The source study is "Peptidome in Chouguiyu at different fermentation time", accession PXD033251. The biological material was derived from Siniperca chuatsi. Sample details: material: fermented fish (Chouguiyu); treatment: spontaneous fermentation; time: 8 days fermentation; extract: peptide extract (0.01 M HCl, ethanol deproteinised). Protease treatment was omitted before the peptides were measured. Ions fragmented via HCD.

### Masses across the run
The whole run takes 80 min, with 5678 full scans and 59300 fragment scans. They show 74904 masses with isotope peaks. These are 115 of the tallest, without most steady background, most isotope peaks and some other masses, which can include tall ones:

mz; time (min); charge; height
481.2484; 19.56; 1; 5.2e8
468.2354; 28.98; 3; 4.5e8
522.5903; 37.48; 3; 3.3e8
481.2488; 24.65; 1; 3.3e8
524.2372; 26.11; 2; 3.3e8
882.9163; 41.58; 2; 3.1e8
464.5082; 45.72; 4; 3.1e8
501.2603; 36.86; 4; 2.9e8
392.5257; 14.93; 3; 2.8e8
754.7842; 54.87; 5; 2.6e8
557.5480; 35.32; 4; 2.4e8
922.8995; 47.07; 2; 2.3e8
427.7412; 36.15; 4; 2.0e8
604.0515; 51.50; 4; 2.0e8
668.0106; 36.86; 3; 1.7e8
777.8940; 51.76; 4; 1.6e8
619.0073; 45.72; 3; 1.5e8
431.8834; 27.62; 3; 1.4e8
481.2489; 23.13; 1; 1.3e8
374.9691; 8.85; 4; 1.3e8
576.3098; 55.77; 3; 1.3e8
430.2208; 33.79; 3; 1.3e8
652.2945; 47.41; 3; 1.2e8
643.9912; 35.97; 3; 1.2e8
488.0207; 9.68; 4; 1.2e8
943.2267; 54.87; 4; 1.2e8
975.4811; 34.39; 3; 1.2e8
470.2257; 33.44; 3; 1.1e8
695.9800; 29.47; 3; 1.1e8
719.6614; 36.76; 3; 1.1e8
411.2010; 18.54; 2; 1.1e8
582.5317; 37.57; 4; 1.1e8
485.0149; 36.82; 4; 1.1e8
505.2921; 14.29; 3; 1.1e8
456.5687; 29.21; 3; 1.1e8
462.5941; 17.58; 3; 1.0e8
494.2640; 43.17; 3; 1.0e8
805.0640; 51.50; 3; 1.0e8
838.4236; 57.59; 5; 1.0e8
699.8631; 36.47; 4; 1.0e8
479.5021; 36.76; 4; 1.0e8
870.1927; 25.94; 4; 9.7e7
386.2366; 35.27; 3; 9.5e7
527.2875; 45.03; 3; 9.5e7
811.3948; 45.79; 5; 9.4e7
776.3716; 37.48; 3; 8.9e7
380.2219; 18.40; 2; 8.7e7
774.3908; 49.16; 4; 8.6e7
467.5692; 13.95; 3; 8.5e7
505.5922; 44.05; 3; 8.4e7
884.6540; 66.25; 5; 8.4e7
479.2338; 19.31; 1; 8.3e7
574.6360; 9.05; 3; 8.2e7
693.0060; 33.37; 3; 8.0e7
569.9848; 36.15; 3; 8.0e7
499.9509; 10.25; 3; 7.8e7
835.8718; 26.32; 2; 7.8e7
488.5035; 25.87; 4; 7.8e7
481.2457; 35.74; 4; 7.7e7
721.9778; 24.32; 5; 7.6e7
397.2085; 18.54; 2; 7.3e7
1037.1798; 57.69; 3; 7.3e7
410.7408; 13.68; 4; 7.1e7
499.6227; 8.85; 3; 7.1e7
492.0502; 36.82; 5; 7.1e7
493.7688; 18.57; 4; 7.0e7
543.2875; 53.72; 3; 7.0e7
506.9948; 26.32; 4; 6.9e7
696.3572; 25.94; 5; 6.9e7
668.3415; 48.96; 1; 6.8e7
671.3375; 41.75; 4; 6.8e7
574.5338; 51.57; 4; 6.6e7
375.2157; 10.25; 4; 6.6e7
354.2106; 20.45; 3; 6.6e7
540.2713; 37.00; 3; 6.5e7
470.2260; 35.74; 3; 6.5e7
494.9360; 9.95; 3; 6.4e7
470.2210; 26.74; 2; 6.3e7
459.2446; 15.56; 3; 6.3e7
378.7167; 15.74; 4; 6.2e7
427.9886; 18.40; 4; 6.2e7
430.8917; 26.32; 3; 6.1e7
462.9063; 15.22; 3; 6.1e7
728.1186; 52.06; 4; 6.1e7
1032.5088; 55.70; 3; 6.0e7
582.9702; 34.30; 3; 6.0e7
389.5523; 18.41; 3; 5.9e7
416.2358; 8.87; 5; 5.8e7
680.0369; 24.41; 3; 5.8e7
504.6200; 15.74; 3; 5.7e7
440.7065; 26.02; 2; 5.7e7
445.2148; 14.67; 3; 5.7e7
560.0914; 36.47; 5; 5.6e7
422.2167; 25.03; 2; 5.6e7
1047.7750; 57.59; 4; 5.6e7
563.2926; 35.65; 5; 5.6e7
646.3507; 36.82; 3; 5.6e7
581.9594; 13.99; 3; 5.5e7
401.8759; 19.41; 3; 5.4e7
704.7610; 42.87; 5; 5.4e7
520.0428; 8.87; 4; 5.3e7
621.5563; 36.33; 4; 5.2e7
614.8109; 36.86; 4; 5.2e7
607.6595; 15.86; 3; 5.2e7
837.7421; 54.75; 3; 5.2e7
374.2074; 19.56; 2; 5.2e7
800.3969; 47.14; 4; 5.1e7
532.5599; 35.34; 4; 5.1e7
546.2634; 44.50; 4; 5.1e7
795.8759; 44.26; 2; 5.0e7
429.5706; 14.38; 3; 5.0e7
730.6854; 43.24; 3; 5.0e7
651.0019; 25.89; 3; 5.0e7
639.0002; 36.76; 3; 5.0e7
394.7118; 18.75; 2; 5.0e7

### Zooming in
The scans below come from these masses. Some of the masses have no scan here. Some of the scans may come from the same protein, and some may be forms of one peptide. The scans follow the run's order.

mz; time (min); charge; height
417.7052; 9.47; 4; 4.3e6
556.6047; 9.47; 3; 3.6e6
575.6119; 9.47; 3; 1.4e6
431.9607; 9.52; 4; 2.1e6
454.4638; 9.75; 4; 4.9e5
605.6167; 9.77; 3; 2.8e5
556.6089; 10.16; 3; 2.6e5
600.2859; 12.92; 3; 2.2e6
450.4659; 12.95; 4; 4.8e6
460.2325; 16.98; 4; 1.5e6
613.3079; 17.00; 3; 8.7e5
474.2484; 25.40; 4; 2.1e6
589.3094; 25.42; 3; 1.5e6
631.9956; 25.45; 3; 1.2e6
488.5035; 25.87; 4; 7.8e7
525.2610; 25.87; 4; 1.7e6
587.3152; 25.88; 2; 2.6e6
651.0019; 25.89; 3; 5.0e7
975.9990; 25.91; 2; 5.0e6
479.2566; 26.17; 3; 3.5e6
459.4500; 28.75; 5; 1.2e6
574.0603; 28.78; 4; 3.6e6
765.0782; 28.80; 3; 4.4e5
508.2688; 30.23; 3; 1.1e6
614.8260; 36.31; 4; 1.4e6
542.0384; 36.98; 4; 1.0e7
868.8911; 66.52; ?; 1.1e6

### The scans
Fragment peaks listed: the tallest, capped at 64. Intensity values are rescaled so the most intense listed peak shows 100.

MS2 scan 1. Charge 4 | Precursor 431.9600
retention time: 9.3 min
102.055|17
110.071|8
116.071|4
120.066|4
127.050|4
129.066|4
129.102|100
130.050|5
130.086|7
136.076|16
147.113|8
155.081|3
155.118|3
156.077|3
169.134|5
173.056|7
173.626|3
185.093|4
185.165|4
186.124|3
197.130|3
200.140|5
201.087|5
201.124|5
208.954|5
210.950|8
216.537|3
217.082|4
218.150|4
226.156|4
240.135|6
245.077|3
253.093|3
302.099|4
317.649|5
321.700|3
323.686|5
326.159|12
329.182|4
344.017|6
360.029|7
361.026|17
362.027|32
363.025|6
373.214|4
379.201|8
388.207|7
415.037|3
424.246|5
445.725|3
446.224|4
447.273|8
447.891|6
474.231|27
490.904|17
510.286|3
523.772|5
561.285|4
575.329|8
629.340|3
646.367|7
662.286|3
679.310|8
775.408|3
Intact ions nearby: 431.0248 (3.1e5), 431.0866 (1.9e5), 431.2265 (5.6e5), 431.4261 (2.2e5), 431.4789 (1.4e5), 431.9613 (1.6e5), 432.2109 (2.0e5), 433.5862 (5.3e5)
Peptide call: GQKDSYVGDEAQSKRG (90%)
Interpreted peaks: 474.231 is y9++, 102.055 is immonium E, 136.076 is immonium Y, 379.201 is y7-H2O++, 679.310 is b6, 575.329 is y5, 447.273 is y4, 388.207 is y7++, 646.367 is y6, 323.686 is y6++, 523.772 is y10++, 302.099 is int. GDE, 629.340 is y6-NH3, 445.725 is y8++, 775.408 is y7, 662.286 is b6-NH3

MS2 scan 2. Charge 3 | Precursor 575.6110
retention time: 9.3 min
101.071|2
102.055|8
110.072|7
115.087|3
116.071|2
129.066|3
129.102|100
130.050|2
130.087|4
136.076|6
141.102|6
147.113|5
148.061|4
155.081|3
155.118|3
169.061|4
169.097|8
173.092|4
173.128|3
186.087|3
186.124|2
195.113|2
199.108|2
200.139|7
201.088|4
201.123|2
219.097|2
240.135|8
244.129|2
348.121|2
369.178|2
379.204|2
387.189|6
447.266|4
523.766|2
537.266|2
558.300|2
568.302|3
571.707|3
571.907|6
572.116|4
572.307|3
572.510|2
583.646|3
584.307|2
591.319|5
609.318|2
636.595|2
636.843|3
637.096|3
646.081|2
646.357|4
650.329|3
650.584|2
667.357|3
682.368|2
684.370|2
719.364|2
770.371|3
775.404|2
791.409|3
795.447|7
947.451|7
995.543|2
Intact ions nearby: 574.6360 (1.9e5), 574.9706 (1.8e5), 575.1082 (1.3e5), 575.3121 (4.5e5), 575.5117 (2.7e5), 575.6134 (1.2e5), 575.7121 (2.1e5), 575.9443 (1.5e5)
Same neutral mass as scan 1, in a different charge state and at about the same time. Shared peaks include that scan's y4, y6, y7 and y10++.
Peptide call: GQKDSYVGDEAQSKRG (90%)
Interpreted peaks: 102.055 is immonium E, 947.451 is y9, 136.076 is immonium Y, 646.357 is y6, 447.266 is y4, 169.061 is b2-NH3, 770.371 is y14++, 186.087 is b2, 101.071 is immonium Q, 558.300 is y5-NH3, 775.404 is y7, 379.204 is y7-H2O++, 523.766 is y10++

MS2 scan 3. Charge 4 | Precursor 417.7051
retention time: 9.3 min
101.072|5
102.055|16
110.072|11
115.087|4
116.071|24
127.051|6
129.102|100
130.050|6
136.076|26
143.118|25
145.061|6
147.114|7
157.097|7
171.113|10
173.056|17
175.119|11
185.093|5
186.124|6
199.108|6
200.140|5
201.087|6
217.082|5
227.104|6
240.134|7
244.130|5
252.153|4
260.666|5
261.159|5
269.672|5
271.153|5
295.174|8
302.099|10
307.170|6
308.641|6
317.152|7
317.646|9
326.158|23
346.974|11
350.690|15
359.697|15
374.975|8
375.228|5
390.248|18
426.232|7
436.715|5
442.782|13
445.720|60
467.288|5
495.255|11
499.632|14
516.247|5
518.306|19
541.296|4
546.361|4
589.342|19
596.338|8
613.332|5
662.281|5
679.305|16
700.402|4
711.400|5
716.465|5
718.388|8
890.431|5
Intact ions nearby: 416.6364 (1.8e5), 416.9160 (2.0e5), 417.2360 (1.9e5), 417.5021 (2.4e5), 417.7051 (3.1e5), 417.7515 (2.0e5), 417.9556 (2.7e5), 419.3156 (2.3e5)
Relative to scan 1, this peptide measures about 57.02 Da lighter. Shared peaks include scan 1's b6. Moved by the same mass, divided by the ion's charge: that scan's y4 to 390.248 (y3 here), y5 to 518.306 (y4 here), y6 to 589.342 (y5 here), y6++ to 295.174 (y5++ here), y7 to 718.388 (y6 here).
Peptide call: GQKDSYVGDEAQSKR (99%)
Interpreted peaks: 445.720 is y8++, 136.076 is immonium Y, 518.306 is y4, 589.342 is y5, 390.248 is y3, 679.305 is b6, 102.055 is immonium E, 359.697 is y6++, 350.690 is y6-H2O++, 495.255 is y9++, 175.119 is y1, 302.099 is int. GDE, 718.388 is y6, 295.174 is y5++, 240.134 is y6+++, 890.431 is y8, 436.715 is y8-H2O++, 516.247 is b5, 662.281 is b6-NH3, 101.072 is immonium Q

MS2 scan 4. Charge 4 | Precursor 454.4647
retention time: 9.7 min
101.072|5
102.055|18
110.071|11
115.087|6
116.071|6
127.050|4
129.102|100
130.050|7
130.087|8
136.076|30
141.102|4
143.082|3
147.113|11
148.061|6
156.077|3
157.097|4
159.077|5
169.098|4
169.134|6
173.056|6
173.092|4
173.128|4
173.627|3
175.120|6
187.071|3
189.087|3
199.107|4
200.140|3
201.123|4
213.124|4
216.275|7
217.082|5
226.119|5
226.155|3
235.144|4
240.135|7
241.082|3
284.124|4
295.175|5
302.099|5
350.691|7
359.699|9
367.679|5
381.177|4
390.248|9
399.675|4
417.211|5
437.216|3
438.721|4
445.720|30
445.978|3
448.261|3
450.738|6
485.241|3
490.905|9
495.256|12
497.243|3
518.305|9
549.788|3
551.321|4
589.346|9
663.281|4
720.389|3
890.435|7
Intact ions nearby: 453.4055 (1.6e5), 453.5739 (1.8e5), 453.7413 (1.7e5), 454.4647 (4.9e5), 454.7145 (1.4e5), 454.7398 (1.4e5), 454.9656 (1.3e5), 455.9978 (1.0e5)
Relative to scan 3, the neutral mass is about 147.04 Da heavier. The peaks in common include scan 3's y4, y5, y5++, y6++, y6+++, y8, y8++ and y9++. Shifted by that mass: scan 3's b5 to 663.281 (b6 here).
Peptide call: M(+15.99)GQKDSYVGDEAQSKR (99%)
Interpreted peaks: 445.720 is y8++, 136.076 is immonium Y, 102.055 is immonium E, 495.256 is y9++, 390.248 is y3, 589.346 is y5, 518.305 is y4, 359.699 is y6++, 890.435 is y8, 240.135 is y6+++, 350.691 is y6-H2O++, 175.120 is y1, 417.211 is y7++, 101.072 is immonium Q, 302.099 is int. GDE, 295.175 is y5++, 663.281 is b6

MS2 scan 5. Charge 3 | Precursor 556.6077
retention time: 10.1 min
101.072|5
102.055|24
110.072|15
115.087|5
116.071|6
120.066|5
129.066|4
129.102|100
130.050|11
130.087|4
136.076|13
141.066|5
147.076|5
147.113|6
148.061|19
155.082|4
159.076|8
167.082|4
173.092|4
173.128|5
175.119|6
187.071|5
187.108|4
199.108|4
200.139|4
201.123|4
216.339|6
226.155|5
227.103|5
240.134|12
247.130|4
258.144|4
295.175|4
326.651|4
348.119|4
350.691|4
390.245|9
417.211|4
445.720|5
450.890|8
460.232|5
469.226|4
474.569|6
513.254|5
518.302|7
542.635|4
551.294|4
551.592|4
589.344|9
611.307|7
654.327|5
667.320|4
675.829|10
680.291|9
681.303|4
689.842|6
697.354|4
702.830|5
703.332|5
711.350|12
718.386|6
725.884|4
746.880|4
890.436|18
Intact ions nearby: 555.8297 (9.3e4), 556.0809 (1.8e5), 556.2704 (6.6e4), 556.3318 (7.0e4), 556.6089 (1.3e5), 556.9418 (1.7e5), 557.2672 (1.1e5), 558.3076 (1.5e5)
The same neutral mass as scan 3, at another charge. Shared peaks include that scan's y1, y3, y4, y5, y5++, y6, y8 and y8++.
Peptide call: GQKDSYVGDEAQSKR (99%)
Interpreted peaks: 102.055 is immonium E, 890.436 is y8, 136.076 is immonium Y, 589.344 is y5, 390.245 is y3, 611.307 is y11-H2O++, 518.302 is y4, 718.386 is y6, 175.119 is y1, 445.720 is y8++, 101.072 is immonium Q, 350.691 is y6-H2O++, 295.175 is y5++, 417.211 is y7++

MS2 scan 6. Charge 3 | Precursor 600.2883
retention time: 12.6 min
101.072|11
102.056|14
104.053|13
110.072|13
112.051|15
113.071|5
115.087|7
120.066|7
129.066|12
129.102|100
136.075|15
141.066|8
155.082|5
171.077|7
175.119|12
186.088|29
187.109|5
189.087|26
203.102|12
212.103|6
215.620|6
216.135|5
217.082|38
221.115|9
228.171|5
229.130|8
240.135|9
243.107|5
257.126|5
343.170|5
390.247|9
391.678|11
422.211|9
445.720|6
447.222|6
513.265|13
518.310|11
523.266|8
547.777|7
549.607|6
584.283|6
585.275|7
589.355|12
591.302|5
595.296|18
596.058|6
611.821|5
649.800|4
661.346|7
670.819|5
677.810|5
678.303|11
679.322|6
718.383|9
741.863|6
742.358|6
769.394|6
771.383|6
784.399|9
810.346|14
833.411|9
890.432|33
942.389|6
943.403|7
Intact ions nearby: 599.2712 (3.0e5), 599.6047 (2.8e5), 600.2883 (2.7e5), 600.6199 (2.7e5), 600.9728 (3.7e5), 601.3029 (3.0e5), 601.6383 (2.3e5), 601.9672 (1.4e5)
Relative to scan 4, this peptide measures about 15.99 Da lighter. The peaks in common include scan 4's y1, y3, y4, y8 and y8++.
Peptide call: MGQKDSYVGDEAQSKR (99%)
Interpreted peaks: 890.432 is y8, 136.075 is immonium Y, 102.056 is immonium E, 810.346 is b7, 104.053 is immonium M, 175.119 is y1, 518.310 is y4, 101.072 is immonium Q, 390.247 is y3, 718.383 is y6, 833.411 is y7, 742.358 is y13++ iso1, 741.863 is y13++, 445.720 is y8++, 677.810 is y12++

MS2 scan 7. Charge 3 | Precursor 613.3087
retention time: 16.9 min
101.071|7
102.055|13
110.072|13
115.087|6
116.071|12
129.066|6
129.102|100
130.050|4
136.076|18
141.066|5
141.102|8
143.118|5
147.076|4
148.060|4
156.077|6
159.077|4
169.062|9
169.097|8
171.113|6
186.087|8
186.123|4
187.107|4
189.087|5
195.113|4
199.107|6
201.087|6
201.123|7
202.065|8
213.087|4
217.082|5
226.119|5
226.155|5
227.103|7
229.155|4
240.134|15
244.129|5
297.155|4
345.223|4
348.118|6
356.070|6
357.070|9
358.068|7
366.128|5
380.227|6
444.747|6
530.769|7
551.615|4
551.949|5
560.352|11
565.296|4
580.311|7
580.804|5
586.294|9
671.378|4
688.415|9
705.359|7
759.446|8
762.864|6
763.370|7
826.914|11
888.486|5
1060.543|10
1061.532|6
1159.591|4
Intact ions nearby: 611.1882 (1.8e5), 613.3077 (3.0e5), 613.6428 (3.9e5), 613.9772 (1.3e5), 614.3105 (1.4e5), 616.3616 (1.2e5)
Against scan 2, this peptide measures about 113.09 Da heavier. Shared peaks include scan 2's b2. Shifted by that mass, divided by the ion's charge: scan 2's y4 to 560.352 (y5 here), y6 to 759.446 (y7 here), y7 to 888.486 (y8 here), y9 to 1060.543 (y10 here), y10++ to 580.311 (y11++ here).
Peptide call: GQKDSYVGDEAQSKRGI (99%)
Interpreted peaks: 136.076 is immonium Y, 102.055 is immonium E, 560.352 is y5, 826.914 is y15++, 1060.543 is y10, 169.062 is b2-NH3, 688.415 is y6, 186.087 is b2, 759.446 is y7, 763.370 is y14++ iso1, 101.071 is immonium Q, 530.769 is y10++, 705.359 is y13++, 580.311 is y11++, 762.864 is y14++, 171.113 is y2-H2O, 380.227 is y7++, 348.118 is int. DSY-H2O, 444.747 is y8++, 551.949 is y15+++ iso1, 888.486 is y8, 366.128 is int. DSY, 345.223 is y3, 297.155 is b3-NH3, 671.378 is y6-NH3, 1159.591 is y11, 551.615 is y15+++

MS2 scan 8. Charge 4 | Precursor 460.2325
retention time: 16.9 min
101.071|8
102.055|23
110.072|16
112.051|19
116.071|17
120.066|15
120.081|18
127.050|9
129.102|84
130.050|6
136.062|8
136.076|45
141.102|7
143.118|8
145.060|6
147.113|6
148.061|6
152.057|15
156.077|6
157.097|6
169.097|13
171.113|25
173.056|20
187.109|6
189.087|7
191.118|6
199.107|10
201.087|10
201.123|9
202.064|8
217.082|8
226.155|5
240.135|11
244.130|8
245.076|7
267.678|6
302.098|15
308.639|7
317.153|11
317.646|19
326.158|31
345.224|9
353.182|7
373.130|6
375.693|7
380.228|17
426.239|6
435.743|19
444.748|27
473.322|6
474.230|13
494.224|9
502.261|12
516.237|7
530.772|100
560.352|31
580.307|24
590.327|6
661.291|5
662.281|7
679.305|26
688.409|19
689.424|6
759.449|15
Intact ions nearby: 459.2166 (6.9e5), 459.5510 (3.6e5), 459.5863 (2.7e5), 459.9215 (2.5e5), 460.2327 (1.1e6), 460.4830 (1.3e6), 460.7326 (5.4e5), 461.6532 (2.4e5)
The same neutral mass as scan 7, at another charge and at about the same time. Recurring here: scan 7's y3, y5, y6, y7, y7++, y8++, y10++ and y11++.
Peptide call: GQKDSYVGDEAQSKRGI (99%)
Interpreted peaks: 530.772 is y10++, 136.076 is immonium Y, 560.352 is y5, 444.748 is y8++, 679.305 is b6, 171.113 is y2-H2O, 580.307 is y11++, 102.055 is immonium E, 688.409 is y6, 435.743 is y8-H2O++, 380.228 is y7++, 759.449 is y7, 302.098 is int. GDE, 502.261 is y9++, 345.224 is y3, 494.224 is int. KDSY, 101.071 is immonium Q, 662.281 is b6-NH3, 516.237 is b5, 473.322 is y4, 661.291 is b6-H2O

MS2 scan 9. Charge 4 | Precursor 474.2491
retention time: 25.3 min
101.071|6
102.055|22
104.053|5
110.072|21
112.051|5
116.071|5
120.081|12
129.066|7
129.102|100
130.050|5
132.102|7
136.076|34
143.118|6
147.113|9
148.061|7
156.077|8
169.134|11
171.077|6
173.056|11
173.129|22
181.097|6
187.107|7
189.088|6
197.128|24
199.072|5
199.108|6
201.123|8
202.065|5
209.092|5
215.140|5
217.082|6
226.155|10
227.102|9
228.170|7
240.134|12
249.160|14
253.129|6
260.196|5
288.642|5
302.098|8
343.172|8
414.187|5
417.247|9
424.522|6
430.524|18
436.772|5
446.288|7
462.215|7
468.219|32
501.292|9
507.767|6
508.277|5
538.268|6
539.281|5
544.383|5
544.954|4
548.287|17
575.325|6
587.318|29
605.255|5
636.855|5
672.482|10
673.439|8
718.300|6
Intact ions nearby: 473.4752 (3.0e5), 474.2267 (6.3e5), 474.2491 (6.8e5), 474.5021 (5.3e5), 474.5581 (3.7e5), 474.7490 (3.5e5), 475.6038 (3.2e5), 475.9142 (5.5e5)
Peptide call: QKDSYVGDEAQSKRGIL (90%)
Interpreted peaks: 136.076 is immonium Y, 587.318 is y11++, 102.055 is immonium E, 120.081 is b2-H2O++, 240.134 is b2-NH3, 501.292 is y9++, 673.439 is y6, 132.102 is y1, 101.071 is a1, 436.772 is y8++, 636.855 is y12++, 605.255 is b5-NH3

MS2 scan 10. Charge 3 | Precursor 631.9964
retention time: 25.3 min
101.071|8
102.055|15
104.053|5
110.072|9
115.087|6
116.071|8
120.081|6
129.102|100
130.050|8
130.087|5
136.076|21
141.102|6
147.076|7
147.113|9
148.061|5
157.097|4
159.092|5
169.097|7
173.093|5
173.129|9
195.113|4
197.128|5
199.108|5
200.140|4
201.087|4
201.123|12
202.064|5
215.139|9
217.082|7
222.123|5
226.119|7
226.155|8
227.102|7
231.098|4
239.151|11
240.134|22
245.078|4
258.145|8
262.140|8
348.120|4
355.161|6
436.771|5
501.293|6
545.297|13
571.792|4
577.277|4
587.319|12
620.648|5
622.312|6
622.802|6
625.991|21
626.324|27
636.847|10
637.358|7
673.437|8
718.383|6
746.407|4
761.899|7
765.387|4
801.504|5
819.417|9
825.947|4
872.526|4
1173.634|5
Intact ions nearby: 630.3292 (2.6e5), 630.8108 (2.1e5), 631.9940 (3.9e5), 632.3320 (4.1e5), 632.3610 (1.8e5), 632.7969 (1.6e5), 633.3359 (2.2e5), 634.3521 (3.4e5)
The same neutral mass as scan 9, at another charge and at about the same time. The peaks in common include that scan's y6, y8++, y9++, y11++ and y12++.
Peptide call: QKDSYVGDEAQSKRGIL (99%)
Interpreted peaks: 626.324 is parent-NH3+++, 240.134 is b2-NH3, 136.076 is immonium Y, 625.991 is parent-H2O+++, 102.055 is immonium E, 587.319 is y11++, 239.151 is b2-H2O, 636.847 is y12++, 819.417 is y15++, 101.071 is a1, 673.437 is y6, 761.899 is y14++, 355.161 is b3-NH3, 718.383 is y13++, 120.081 is b2-H2O++, 501.293 is y9++, 801.504 is y7, 436.771 is y8++, 1173.634 is y11, 872.526 is y8

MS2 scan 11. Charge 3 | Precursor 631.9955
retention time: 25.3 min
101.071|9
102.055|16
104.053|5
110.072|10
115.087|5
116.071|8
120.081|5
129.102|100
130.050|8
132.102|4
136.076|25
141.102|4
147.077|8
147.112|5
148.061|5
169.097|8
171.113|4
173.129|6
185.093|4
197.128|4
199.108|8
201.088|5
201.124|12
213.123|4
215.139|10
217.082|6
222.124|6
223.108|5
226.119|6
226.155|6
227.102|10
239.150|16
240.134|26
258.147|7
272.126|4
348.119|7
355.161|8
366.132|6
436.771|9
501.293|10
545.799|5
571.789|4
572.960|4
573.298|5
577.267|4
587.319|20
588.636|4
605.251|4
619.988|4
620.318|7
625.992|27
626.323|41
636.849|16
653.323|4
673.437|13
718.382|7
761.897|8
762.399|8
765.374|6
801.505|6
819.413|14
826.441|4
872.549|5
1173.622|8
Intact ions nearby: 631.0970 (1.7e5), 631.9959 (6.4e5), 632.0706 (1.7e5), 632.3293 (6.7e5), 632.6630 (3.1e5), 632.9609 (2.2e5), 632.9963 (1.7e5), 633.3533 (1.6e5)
The same neutral mass as scan 9, in a different charge state and at about the same time. The peaks in common include that scan's y1, y6, y8++, y9++, y11++ and y12++.
Peptide call: QKDSYVGDEAQSKRGIL (99%)
Interpreted peaks: 626.323 is parent-NH3+++, 625.992 is parent-H2O+++, 240.134 is b2-NH3, 136.076 is immonium Y, 587.319 is y11++, 636.849 is y12++, 239.150 is b2-H2O, 102.055 is immonium E, 819.413 is y15++, 673.437 is y6, 501.293 is y9++, 101.071 is a1, 436.771 is y8++, 355.161 is b3-NH3, 762.399 is y14++ iso1, 1173.622 is y11, 761.897 is y14++, 348.119 is int. DSY-H2O, 718.382 is y13++, 801.505 is y7, 366.132 is int. DSY, 120.081 is b2-H2O++, 201.088 is int. EA, 171.113 is int. GI, 605.251 is b5-NH3, 132.102 is y1, 272.126 is int. VGD

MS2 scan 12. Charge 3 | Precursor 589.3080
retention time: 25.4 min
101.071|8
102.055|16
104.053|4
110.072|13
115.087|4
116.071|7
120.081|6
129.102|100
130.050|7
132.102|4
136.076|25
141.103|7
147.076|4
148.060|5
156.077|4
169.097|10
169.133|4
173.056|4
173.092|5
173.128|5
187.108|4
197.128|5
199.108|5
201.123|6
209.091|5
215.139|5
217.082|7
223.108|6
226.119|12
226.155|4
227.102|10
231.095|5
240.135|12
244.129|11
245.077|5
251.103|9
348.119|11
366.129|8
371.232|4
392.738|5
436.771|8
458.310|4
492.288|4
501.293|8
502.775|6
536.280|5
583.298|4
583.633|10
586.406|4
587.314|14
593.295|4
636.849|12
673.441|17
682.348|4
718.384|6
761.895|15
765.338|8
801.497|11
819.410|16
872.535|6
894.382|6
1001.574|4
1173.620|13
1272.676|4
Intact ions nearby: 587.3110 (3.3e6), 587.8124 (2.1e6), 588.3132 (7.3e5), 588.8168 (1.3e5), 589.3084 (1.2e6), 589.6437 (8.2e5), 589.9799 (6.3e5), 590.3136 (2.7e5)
Relative to scan 11, the neutral mass is about 128.06 Da lighter. The peaks in common include that scan's y8++, y9++, y11, y11++, y12++, y13++, y14++ and y15++.
Peptide call: KDSYVGDEAQSKRGIL (99%)
Interpreted peaks: 136.076 is immonium Y, 673.441 is y6, 819.410 is y15++, 102.055 is immonium E, 761.895 is y14++, 587.314 is y11++, 1173.620 is y11, 636.849 is y12++, 226.119 is b2-H2O, 801.497 is y7, 244.129 is b2, 348.119 is int. DSY-H2O, 583.633 is parent-NH3+++, 227.102 is b2-NH3, 251.103 is int. SY, 366.129 is int. DSY, 501.293 is y9++, 765.338 is b7, 101.071 is immonium Q, 436.771 is y8++, 217.082 is int. DE-CO, 894.382 is b8, 223.108 is int. SY-CO, 872.535 is y8, 718.384 is y13++, 245.077 is int. DE, 392.738 is y7-NH3++, 132.102 is y1, 458.310 is y4, 593.295 is b5, 586.406 is y5, 492.288 is y9-H2O++, 1001.574 is y9, 173.056 is int. GD, 1272.676 is y12, 583.298 is parent-H2O+++

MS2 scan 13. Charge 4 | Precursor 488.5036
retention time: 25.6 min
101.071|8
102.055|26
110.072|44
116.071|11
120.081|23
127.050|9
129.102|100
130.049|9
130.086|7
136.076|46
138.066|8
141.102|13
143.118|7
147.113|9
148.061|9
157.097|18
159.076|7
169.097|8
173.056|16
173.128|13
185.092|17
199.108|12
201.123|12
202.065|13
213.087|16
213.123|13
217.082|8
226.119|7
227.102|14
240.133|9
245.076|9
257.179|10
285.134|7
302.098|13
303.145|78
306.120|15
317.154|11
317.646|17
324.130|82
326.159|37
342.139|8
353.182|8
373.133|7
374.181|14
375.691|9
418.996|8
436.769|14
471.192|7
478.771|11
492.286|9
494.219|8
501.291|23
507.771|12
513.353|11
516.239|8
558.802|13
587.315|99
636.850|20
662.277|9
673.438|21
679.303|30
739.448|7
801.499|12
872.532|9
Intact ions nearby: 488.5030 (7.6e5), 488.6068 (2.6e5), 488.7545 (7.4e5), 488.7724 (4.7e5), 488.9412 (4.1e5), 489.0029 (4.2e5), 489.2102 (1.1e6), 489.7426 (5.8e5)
Against scan 10, this peptide measures about 57.02 Da heavier. Recurring here: scan 10's y6, y7, y8, y8++, y9++, y11++ and y12++.
Peptide call: GQKDSYVGDEAQSKRGIL (90%)
Interpreted peaks: 587.315 is y11++, 136.076 is immonium Y, 679.303 is b6, 102.055 is immonium E, 501.291 is y9++, 673.438 is y6, 636.850 is y12++, 436.769 is y8++, 302.098 is int. GDE, 558.802 is y10++, 801.499 is y7, 662.277 is b6-NH3, 492.286 is y9-H2O++, 872.532 is y8, 101.071 is immonium Q, 516.239 is b5, 373.133 is int. GDEA

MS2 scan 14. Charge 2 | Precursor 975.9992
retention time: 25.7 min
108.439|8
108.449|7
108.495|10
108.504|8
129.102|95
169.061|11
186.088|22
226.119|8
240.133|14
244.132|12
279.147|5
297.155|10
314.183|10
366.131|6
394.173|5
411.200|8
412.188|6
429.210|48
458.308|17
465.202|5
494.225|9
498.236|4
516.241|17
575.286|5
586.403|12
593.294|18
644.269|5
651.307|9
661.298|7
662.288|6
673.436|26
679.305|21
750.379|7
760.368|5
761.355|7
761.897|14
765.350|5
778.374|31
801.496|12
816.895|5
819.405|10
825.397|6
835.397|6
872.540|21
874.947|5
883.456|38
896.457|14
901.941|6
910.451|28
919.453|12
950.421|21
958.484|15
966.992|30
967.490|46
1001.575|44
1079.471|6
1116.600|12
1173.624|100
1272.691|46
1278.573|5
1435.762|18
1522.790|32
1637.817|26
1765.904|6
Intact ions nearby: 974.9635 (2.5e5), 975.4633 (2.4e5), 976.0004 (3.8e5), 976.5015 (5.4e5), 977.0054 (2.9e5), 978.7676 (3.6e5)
Same neutral mass as scan 13, in a different charge state and at about the same time. Recurring here: that scan's b5, b6, y6, y7 and y8.
Peptide call: GQKDSYVGDEAQSKRGIL (99%)
Interpreted peaks: 1173.624 is y11, 429.210 is b4, 967.490 is parent-NH3++, 1272.691 is y12, 1001.575 is y9, 883.456 is y16++, 1522.790 is y14, 778.374 is b7, 966.992 is parent-H2O++, 910.451 is b17++, 1637.817 is y15, 673.436 is y6, 186.088 is b2, 679.305 is b6, 950.421 is b9, 872.540 is y8, 1435.762 is y13, 458.308 is y4, 516.241 is b5, 761.897 is y14++, 1116.600 is y10, 801.496 is y7, 586.403 is y5, 244.132 is int. KD, 169.061 is b2-NH3, 819.405 is y15++, 297.155 is b3-NH3, 314.183 is b3, 651.307 is a6, 494.225 is int. KDSY, 411.200 is b4-H2O, 661.298 is b6-H2O, 761.355 is b7-NH3, 750.379 is a7, 825.397 is b15++, 366.131 is int. DSY, 1079.471 is b10, 1765.904 is y16, 901.941 is b17-NH3++, 835.397 is b8, 874.947 is y16-NH3++, 760.368 is b7-H2O, 465.202 is int. DSYV, 498.236 is b5-H2O

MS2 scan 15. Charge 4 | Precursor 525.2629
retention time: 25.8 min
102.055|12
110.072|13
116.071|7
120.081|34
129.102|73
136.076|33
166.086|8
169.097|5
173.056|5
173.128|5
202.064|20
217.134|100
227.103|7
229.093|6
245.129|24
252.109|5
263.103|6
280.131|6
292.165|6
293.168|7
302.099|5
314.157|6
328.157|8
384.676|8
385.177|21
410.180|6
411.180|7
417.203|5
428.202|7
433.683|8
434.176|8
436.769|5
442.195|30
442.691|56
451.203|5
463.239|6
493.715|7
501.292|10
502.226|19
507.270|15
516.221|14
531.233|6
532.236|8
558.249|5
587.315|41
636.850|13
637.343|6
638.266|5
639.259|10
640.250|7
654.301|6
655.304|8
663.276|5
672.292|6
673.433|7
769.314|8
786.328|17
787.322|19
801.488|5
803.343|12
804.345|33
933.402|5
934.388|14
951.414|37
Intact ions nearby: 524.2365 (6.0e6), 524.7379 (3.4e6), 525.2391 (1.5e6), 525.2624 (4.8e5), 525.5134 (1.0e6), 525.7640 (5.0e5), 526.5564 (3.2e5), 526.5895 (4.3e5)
Relative to scan 4, the neutral mass is about 283.19 Da heavier. Recurring here: that scan's b6. Moved by the same mass, divided by the ion's charge: that scan's y3 to 673.433 (y6 here), y4 to 801.488 (y7 here), y5++ to 436.769 (y8++ here), y6++ to 501.292 (y9++ here), y8++ to 587.315 (y11++ here).
Peptide call: M(+15.99)GQKDSYVGDEAQSKRGIL (90%)
Interpreted peaks: 587.315 is y11++, 136.076 is immonium Y, 636.850 is y12++, 102.055 is immonium E, 501.292 is y9++, 673.433 is y6, 663.276 is b6, 801.488 is y7, 436.769 is y8++

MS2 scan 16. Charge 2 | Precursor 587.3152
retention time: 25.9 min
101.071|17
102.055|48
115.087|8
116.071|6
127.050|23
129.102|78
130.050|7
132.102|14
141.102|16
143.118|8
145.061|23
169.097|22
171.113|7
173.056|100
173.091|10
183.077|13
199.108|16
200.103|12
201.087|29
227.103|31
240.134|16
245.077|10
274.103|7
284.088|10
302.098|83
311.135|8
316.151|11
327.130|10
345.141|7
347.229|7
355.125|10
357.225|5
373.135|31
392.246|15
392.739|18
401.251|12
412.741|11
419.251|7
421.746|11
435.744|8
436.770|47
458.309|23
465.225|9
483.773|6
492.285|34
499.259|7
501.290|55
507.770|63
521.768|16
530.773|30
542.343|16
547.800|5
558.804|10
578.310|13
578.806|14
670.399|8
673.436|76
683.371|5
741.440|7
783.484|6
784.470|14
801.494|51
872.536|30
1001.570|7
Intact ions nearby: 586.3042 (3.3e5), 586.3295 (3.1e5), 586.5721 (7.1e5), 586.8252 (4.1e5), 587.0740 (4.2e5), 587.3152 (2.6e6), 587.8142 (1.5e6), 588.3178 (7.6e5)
Relative to scan 12, the neutral mass is about 592.29 Da lighter. Recurring here: that scan's y1, y4, y6, y7, y8, y8++, y9 and y9++. Shifted by that mass: that scan's b7 to 173.056 (b2 here), b8 to 302.098 (b3 here).
Peptide call: GDEAQSKRGIL (99%)
Interpreted peaks: 173.056 is b2, 302.098 is b3, 673.436 is y6, 501.290 is y9++, 801.494 is y7, 102.055 is immonium E, 436.770 is y8++, 492.285 is y9-H2O++, 373.135 is b4, 872.536 is y8, 201.087 is int. EA, 458.309 is y4, 145.061 is a2, 392.739 is y7-NH3++, 101.071 is immonium Q, 521.768 is b10++, 392.246 is y7-H2O++, 132.102 is y1, 578.806 is parent-NH3++, 784.470 is y7-NH3, 578.310 is parent-H2O++, 183.077 is int. EA-H2O, 200.103 is int. AQ, 401.251 is y7++, 284.088 is b3-H2O, 245.077 is int. DE, 355.125 is b4-H2O, 173.091 is int. EA-CO, 558.804 is y10++, 465.225 is b9++, 143.118 is int. GI-CO, 1001.570 is y9, 345.141 is a4, 171.113 is int. GI, 274.103 is a3, 783.484 is y7-H2O

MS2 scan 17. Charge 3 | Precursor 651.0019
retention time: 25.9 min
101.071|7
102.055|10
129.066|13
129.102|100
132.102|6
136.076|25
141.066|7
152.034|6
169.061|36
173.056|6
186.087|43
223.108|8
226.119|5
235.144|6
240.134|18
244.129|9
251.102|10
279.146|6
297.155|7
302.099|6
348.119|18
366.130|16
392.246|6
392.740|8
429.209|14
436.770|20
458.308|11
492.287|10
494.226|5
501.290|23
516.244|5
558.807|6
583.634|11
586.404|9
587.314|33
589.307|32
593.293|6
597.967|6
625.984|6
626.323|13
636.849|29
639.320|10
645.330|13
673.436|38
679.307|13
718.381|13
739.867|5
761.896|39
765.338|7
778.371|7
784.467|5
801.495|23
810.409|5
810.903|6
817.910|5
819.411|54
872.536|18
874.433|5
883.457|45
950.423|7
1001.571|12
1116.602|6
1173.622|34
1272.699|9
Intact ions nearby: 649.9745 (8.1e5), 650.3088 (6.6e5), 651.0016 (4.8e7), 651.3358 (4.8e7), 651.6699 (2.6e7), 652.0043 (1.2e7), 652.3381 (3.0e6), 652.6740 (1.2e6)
Same neutral mass as scan 14, at another charge and at about the same time. Recurring here: that scan's y8, y9, y10, y11, y12, y14++, y15++ and y16++.
Peptide call: GQKDSYVGDEAQSKRGIL (99%)
Interpreted peaks: 819.411 is y15++, 883.457 is y16++, 186.087 is b2, 761.896 is y14++, 673.436 is y6, 169.061 is b2-NH3, 1173.622 is y11, 587.314 is y11++, 589.307 is y16+++, 636.849 is y12++, 136.076 is immonium Y, 801.495 is y7, 501.290 is y9++, 436.770 is y8++, 872.536 is y8, 348.119 is int. DSY-H2O, 366.130 is int. DSY, 429.209 is b4, 718.381 is y13++, 645.330 is parent-NH3+++, 679.307 is b6, 1001.571 is y9, 458.308 is y4, 102.055 is immonium E, 492.287 is y9-H2O++, 251.102 is int. SY, 586.404 is y5, 1272.699 is y12, 244.129 is int. KD, 223.108 is int. SY-CO, 392.740 is y7-NH3++, 101.071 is immonium Q, 297.155 is b3-NH3, 778.371 is b7, 950.423 is b9, 132.102 is y1, 392.246 is y7-H2O++, 302.099 is int. GDE, 810.903 is y15-NH3++, 1116.602 is y10, 558.807 is y10++, 173.056 is int. GD, 494.226 is int. KDSY, 810.409 is y15-H2O++, 784.467 is y7-NH3, 516.244 is b5

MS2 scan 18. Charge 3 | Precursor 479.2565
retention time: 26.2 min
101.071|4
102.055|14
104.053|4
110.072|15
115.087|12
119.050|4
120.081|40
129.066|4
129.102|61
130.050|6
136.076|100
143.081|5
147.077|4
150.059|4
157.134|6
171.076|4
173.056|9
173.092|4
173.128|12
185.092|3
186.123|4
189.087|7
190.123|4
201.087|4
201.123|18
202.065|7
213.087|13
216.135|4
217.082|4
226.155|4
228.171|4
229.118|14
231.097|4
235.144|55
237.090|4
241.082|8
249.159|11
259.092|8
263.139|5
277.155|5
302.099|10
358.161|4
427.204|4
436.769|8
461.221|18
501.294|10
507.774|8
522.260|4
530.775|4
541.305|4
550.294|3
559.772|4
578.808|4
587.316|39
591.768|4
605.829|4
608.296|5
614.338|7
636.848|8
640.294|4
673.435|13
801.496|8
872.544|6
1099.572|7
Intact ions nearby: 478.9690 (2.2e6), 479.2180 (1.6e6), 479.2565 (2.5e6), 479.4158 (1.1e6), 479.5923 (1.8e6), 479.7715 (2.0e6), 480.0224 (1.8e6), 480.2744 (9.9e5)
Compared with scan 16, this peptide measures about 262.13 Da heavier. Shared peaks include that scan's y6, y7, y8++ and y9++.
Peptide call: YVGDEAQSKRGIL (99%)
Interpreted peaks: 136.076 is immonium Y, 235.144 is a2, 587.316 is y11++, 102.055 is immonium E, 673.435 is y6, 501.294 is y9++, 302.099 is int. GDE, 636.848 is y12++, 436.769 is y8++, 801.496 is y7, 1099.572 is y10-NH3, 263.139 is b2, 578.808 is y11-NH3++, 101.071 is immonium Q, 550.294 is y10-NH3++

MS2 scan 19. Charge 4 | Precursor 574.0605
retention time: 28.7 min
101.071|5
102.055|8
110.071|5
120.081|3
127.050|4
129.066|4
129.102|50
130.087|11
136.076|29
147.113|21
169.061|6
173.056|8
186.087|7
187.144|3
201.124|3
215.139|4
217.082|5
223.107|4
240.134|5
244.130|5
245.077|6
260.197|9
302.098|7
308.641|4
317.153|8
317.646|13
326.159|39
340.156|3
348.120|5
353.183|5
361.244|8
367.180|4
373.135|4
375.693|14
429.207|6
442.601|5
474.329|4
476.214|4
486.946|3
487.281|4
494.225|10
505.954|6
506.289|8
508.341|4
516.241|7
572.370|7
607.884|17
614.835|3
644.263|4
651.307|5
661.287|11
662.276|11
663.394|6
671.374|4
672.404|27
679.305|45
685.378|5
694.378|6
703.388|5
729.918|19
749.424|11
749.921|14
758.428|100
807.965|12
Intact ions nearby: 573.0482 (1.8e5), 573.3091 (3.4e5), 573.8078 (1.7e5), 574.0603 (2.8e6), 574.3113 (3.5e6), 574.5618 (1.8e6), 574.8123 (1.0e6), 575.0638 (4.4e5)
Compared with scan 13, the neutral mass is about 342.23 Da heavier. Recurring here: that scan's b5 and b6. Moved by the same mass, divided by the ion's charge: scan 13's y8++ to 607.884 (y11++ here), y9++ to 672.404 (y12++ here), y10++ to 729.918 (y13++ here), y11++ to 758.428 (y14++ here), y12++ to 807.965 (y15++ here).
Peptide call: GQKDSYVGDEAQSKRGILTLK (99%)
Interpreted peaks: 758.428 is y14++, 129.102 is y1-H2O, 679.305 is b6, 136.076 is immonium Y, 672.404 is y12++, 147.113 is y1, 729.918 is y13++, 607.884 is y11++, 749.921 is y14-NH3++, 807.965 is y15++, 662.276 is b6-NH3, 130.087 is y1-NH3, 749.424 is y14-H2O++, 494.225 is int. KDSY, 260.197 is y2, 361.244 is y3, 173.056 is int. GD, 102.055 is immonium E, 506.289 is y14+++ iso1, 302.098 is int. GDE, 186.087 is b2, 516.241 is b5, 572.370 is y10++, 663.394 is y12-H2O++, 505.954 is y14+++, 169.061 is b2-NH3, 429.207 is b4, 245.077 is int. DE, 703.388 is y19+++, 101.071 is immonium Q, 244.130 is int. KD, 217.082 is int. DE-CO, 651.307 is a6, 215.139 is int. LT, 373.135 is int. GDEA, 474.329 is y4, 487.281 is y13+++ iso1, 340.156 is b6++, 486.946 is y13+++, 187.144 is int. LT-CO

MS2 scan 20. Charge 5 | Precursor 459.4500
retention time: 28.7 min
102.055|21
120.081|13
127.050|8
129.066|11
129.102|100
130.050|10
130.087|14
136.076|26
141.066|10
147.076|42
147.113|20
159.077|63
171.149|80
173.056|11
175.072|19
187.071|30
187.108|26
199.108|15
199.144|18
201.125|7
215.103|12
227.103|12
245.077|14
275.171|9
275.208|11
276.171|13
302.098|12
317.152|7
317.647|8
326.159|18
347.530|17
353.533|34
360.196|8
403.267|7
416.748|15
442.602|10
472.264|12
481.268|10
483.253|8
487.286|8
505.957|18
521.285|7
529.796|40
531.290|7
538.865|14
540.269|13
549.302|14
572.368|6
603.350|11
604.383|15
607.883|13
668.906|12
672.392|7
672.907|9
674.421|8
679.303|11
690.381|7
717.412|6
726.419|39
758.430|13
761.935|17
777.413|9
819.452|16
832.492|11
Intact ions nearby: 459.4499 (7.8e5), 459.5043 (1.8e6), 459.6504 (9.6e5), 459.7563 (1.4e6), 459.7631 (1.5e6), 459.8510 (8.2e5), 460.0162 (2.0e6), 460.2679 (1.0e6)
The same neutral mass as scan 19, in a different charge state and at about the same time. The peaks in common include scan 19's b6, y1, y10++, y11++, y14++ and y14+++.
Peptide call: GQKDSYVGDEAQSKRGILTLK (90%)
Interpreted peaks: 129.102 is y1-H2O, 136.076 is immonium Y, 102.055 is immonium E, 147.113 is y1, 505.957 is y14+++, 130.087 is y1-NH3, 758.430 is y14++, 607.883 is y11++, 679.303 is b6, 572.368 is y10++

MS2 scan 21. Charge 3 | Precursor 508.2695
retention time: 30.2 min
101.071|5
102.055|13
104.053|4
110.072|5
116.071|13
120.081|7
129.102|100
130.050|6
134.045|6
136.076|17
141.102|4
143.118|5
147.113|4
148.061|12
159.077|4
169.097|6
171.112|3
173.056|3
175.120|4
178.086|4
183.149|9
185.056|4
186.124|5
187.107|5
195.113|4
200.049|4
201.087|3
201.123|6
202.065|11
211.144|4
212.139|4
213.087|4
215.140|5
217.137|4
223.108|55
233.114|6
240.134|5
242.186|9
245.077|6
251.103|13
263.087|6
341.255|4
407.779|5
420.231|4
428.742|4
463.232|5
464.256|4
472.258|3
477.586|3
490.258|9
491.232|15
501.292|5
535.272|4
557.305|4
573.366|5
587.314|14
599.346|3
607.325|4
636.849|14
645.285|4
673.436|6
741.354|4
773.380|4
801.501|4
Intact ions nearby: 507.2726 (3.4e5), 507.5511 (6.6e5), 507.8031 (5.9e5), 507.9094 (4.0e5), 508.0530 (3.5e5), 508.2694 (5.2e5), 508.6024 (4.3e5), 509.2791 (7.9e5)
Against scan 18, this peptide measures about 87.04 Da heavier. Recurring here: that scan's y6, y7, y9++, y11++ and y12++.
Peptide call: SYVGDEAQSKRGIL (90%)
Interpreted peaks: 223.108 is a2, 136.076 is immonium Y, 587.314 is y11++, 636.849 is y12++, 102.055 is immonium E, 251.103 is b2, 673.436 is y6, 501.292 is y9++, 101.071 is immonium Q, 801.501 is y7

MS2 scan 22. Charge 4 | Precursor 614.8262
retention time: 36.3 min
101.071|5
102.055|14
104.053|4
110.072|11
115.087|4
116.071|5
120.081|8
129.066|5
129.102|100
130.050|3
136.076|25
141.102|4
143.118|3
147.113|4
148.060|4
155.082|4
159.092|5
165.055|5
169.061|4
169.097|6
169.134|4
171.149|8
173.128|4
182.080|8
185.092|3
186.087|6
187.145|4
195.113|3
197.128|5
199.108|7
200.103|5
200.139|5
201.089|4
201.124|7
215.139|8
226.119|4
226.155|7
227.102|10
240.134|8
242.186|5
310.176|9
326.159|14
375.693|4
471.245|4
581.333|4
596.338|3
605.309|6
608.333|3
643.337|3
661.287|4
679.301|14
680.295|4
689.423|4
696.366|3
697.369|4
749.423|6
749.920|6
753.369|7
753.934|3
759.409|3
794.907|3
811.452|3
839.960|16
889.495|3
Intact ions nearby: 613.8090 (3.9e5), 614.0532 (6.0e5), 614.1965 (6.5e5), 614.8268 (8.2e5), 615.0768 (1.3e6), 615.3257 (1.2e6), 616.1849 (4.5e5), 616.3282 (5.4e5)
Against scan 20, this peptide measures about 163.06 Da heavier. Recurring here: that scan's b6. Shifted by that mass, divided by the ion's charge: that scan's y1 to 310.176 (y2 here), y11++ to 689.423 (y12++ here), y14++ to 839.960 (y15++ here).
Peptide call: GQKDSYVGDEAQSKRGILTLKY (90%)
Interpreted peaks: 136.076 is immonium Y, 839.960 is y15++, 102.055 is immonium E, 679.301 is b6, 310.176 is y2, 182.080 is y1, 186.087 is b2, 101.071 is immonium Q, 689.423 is y12++, 661.287 is b6-H2O, 169.061 is b2-NH3, 753.934 is y13++, 889.495 is y16++, 811.452 is y14++

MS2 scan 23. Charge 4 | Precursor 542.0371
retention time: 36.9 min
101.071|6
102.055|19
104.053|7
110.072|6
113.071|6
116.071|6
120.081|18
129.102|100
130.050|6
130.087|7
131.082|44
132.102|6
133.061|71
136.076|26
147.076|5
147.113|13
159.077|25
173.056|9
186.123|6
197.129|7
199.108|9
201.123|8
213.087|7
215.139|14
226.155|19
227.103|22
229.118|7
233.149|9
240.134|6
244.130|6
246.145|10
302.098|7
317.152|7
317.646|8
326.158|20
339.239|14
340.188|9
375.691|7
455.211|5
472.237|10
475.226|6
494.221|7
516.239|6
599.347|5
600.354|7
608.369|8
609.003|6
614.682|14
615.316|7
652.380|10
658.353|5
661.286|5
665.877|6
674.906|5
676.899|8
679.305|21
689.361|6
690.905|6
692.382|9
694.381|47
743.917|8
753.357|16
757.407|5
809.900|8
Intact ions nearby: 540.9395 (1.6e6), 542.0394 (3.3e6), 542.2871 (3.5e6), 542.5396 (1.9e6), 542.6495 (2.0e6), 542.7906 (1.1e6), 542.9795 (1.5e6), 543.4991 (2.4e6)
Against scan 19, this peptide measures about 128.09 Da lighter. Shared peaks include scan 19's b5 and b6. Shifted by that mass, divided by the ion's charge: that scan's y2 to 132.102 (y1 here), y3 to 233.149 (y2 here), y13++ to 665.877 (y12++ here), y14++ to 694.381 (y13++ here), y15++ to 743.917 (y14++ here).
Peptide call: GQKDSYVGDEAQSKRGILTL (90%)
Interpreted peaks: 694.381 is y13++, 136.076 is immonium Y, 679.305 is b6, 102.055 is immonium E, 215.139 is y2-H2O, 233.149 is y2, 743.917 is y14++, 665.877 is y12++, 101.071 is immonium Q, 516.239 is b5, 132.102 is y1, 599.347 is y11-H2O++

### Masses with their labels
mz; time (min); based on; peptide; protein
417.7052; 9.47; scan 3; GQKDSYVGDEAQSKR; Skeletal muscle alpha-actin (Q6TKP3)
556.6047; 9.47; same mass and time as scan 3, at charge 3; GQKDSYVGDEAQSKR; Skeletal muscle alpha-actin (Q6TKP3)
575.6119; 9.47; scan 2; GQKDSYVGDEAQSKRG; Skeletal muscle alpha-actin (Q6TKP3)
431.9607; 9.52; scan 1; GQKDSYVGDEAQSKRG; Skeletal muscle alpha-actin (Q6TKP3)
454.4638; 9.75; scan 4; M(+15.99)GQKDSYVGDEAQSKR; Skeletal muscle alpha-actin (Q6TKP3)
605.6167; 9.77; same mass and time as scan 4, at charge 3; M(+15.99)GQKDSYVGDEAQSKR; Skeletal muscle alpha-actin (Q6TKP3)
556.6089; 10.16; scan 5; GQKDSYVGDEAQSKR; Skeletal muscle alpha-actin (Q6TKP3)
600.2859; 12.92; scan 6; MGQKDSYVGDEAQSKR; Skeletal muscle alpha-actin (Q6TKP3)
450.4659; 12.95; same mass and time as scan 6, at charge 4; MGQKDSYVGDEAQSKR; Skeletal muscle alpha-actin (Q6TKP3)
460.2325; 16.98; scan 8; GQKDSYVGDEAQSKRGI; Skeletal muscle alpha-actin (Q6TKP3)
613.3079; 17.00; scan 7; GQKDSYVGDEAQSKRGI; Skeletal muscle alpha-actin (Q6TKP3)
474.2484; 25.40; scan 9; QKDSYVGDEAQSKRGIL; Skeletal muscle alpha-actin (Q6TKP3)
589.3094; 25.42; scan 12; KDSYVGDEAQSKRGIL; Skeletal muscle alpha-actin (Q6TKP3)
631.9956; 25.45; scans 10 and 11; QKDSYVGDEAQSKRGIL; Skeletal muscle alpha-actin (Q6TKP3)
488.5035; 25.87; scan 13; GQKDSYVGDEAQSKRGIL; Skeletal muscle alpha-actin (Q6TKP3)
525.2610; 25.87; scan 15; M(+15.99)GQKDSYVGDEAQSKRGIL; Skeletal muscle alpha-actin (Q6TKP3)
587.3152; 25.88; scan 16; GDEAQSKRGIL; Skeletal muscle alpha-actin (Q6TKP3)
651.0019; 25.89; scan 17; GQKDSYVGDEAQSKRGIL; Skeletal muscle alpha-actin (Q6TKP3)
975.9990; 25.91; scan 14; GQKDSYVGDEAQSKRGIL; Skeletal muscle alpha-actin (Q6TKP3)
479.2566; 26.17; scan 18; YVGDEAQSKRGIL; Skeletal muscle alpha-actin (Q6TKP3)
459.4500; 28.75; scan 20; GQKDSYVGDEAQSKRGILTLK; Skeletal muscle alpha-actin (Q6TKP3)
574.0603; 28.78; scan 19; GQKDSYVGDEAQSKRGILTLK; Skeletal muscle alpha-actin (Q6TKP3)
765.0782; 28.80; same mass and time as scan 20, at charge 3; GQKDSYVGDEAQSKRGILTLK; Skeletal muscle alpha-actin (Q6TKP3)
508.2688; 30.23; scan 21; SYVGDEAQSKRGIL; Skeletal muscle alpha-actin (Q6TKP3)
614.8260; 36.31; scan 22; GQKDSYVGDEAQSKRGILTLKY; Skeletal muscle alpha-actin (Q6TKP3)
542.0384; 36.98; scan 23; GQKDSYVGDEAQSKRGILTL; Skeletal muscle alpha-actin (Q6TKP3)
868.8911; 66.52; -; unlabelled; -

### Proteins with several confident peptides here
- Scans 1, 2, 3, 4, 5, 6, 7, 8, 9, 10, 11, 12, 13, 14, 15, 16, 17, 18, 19, 20, 21, 22 and 23: 14 peptides of Skeletal muscle alpha-actin (Q6TKP3, Siniperca chuatsi). These scans cover residues 49-71 of its 377 residues.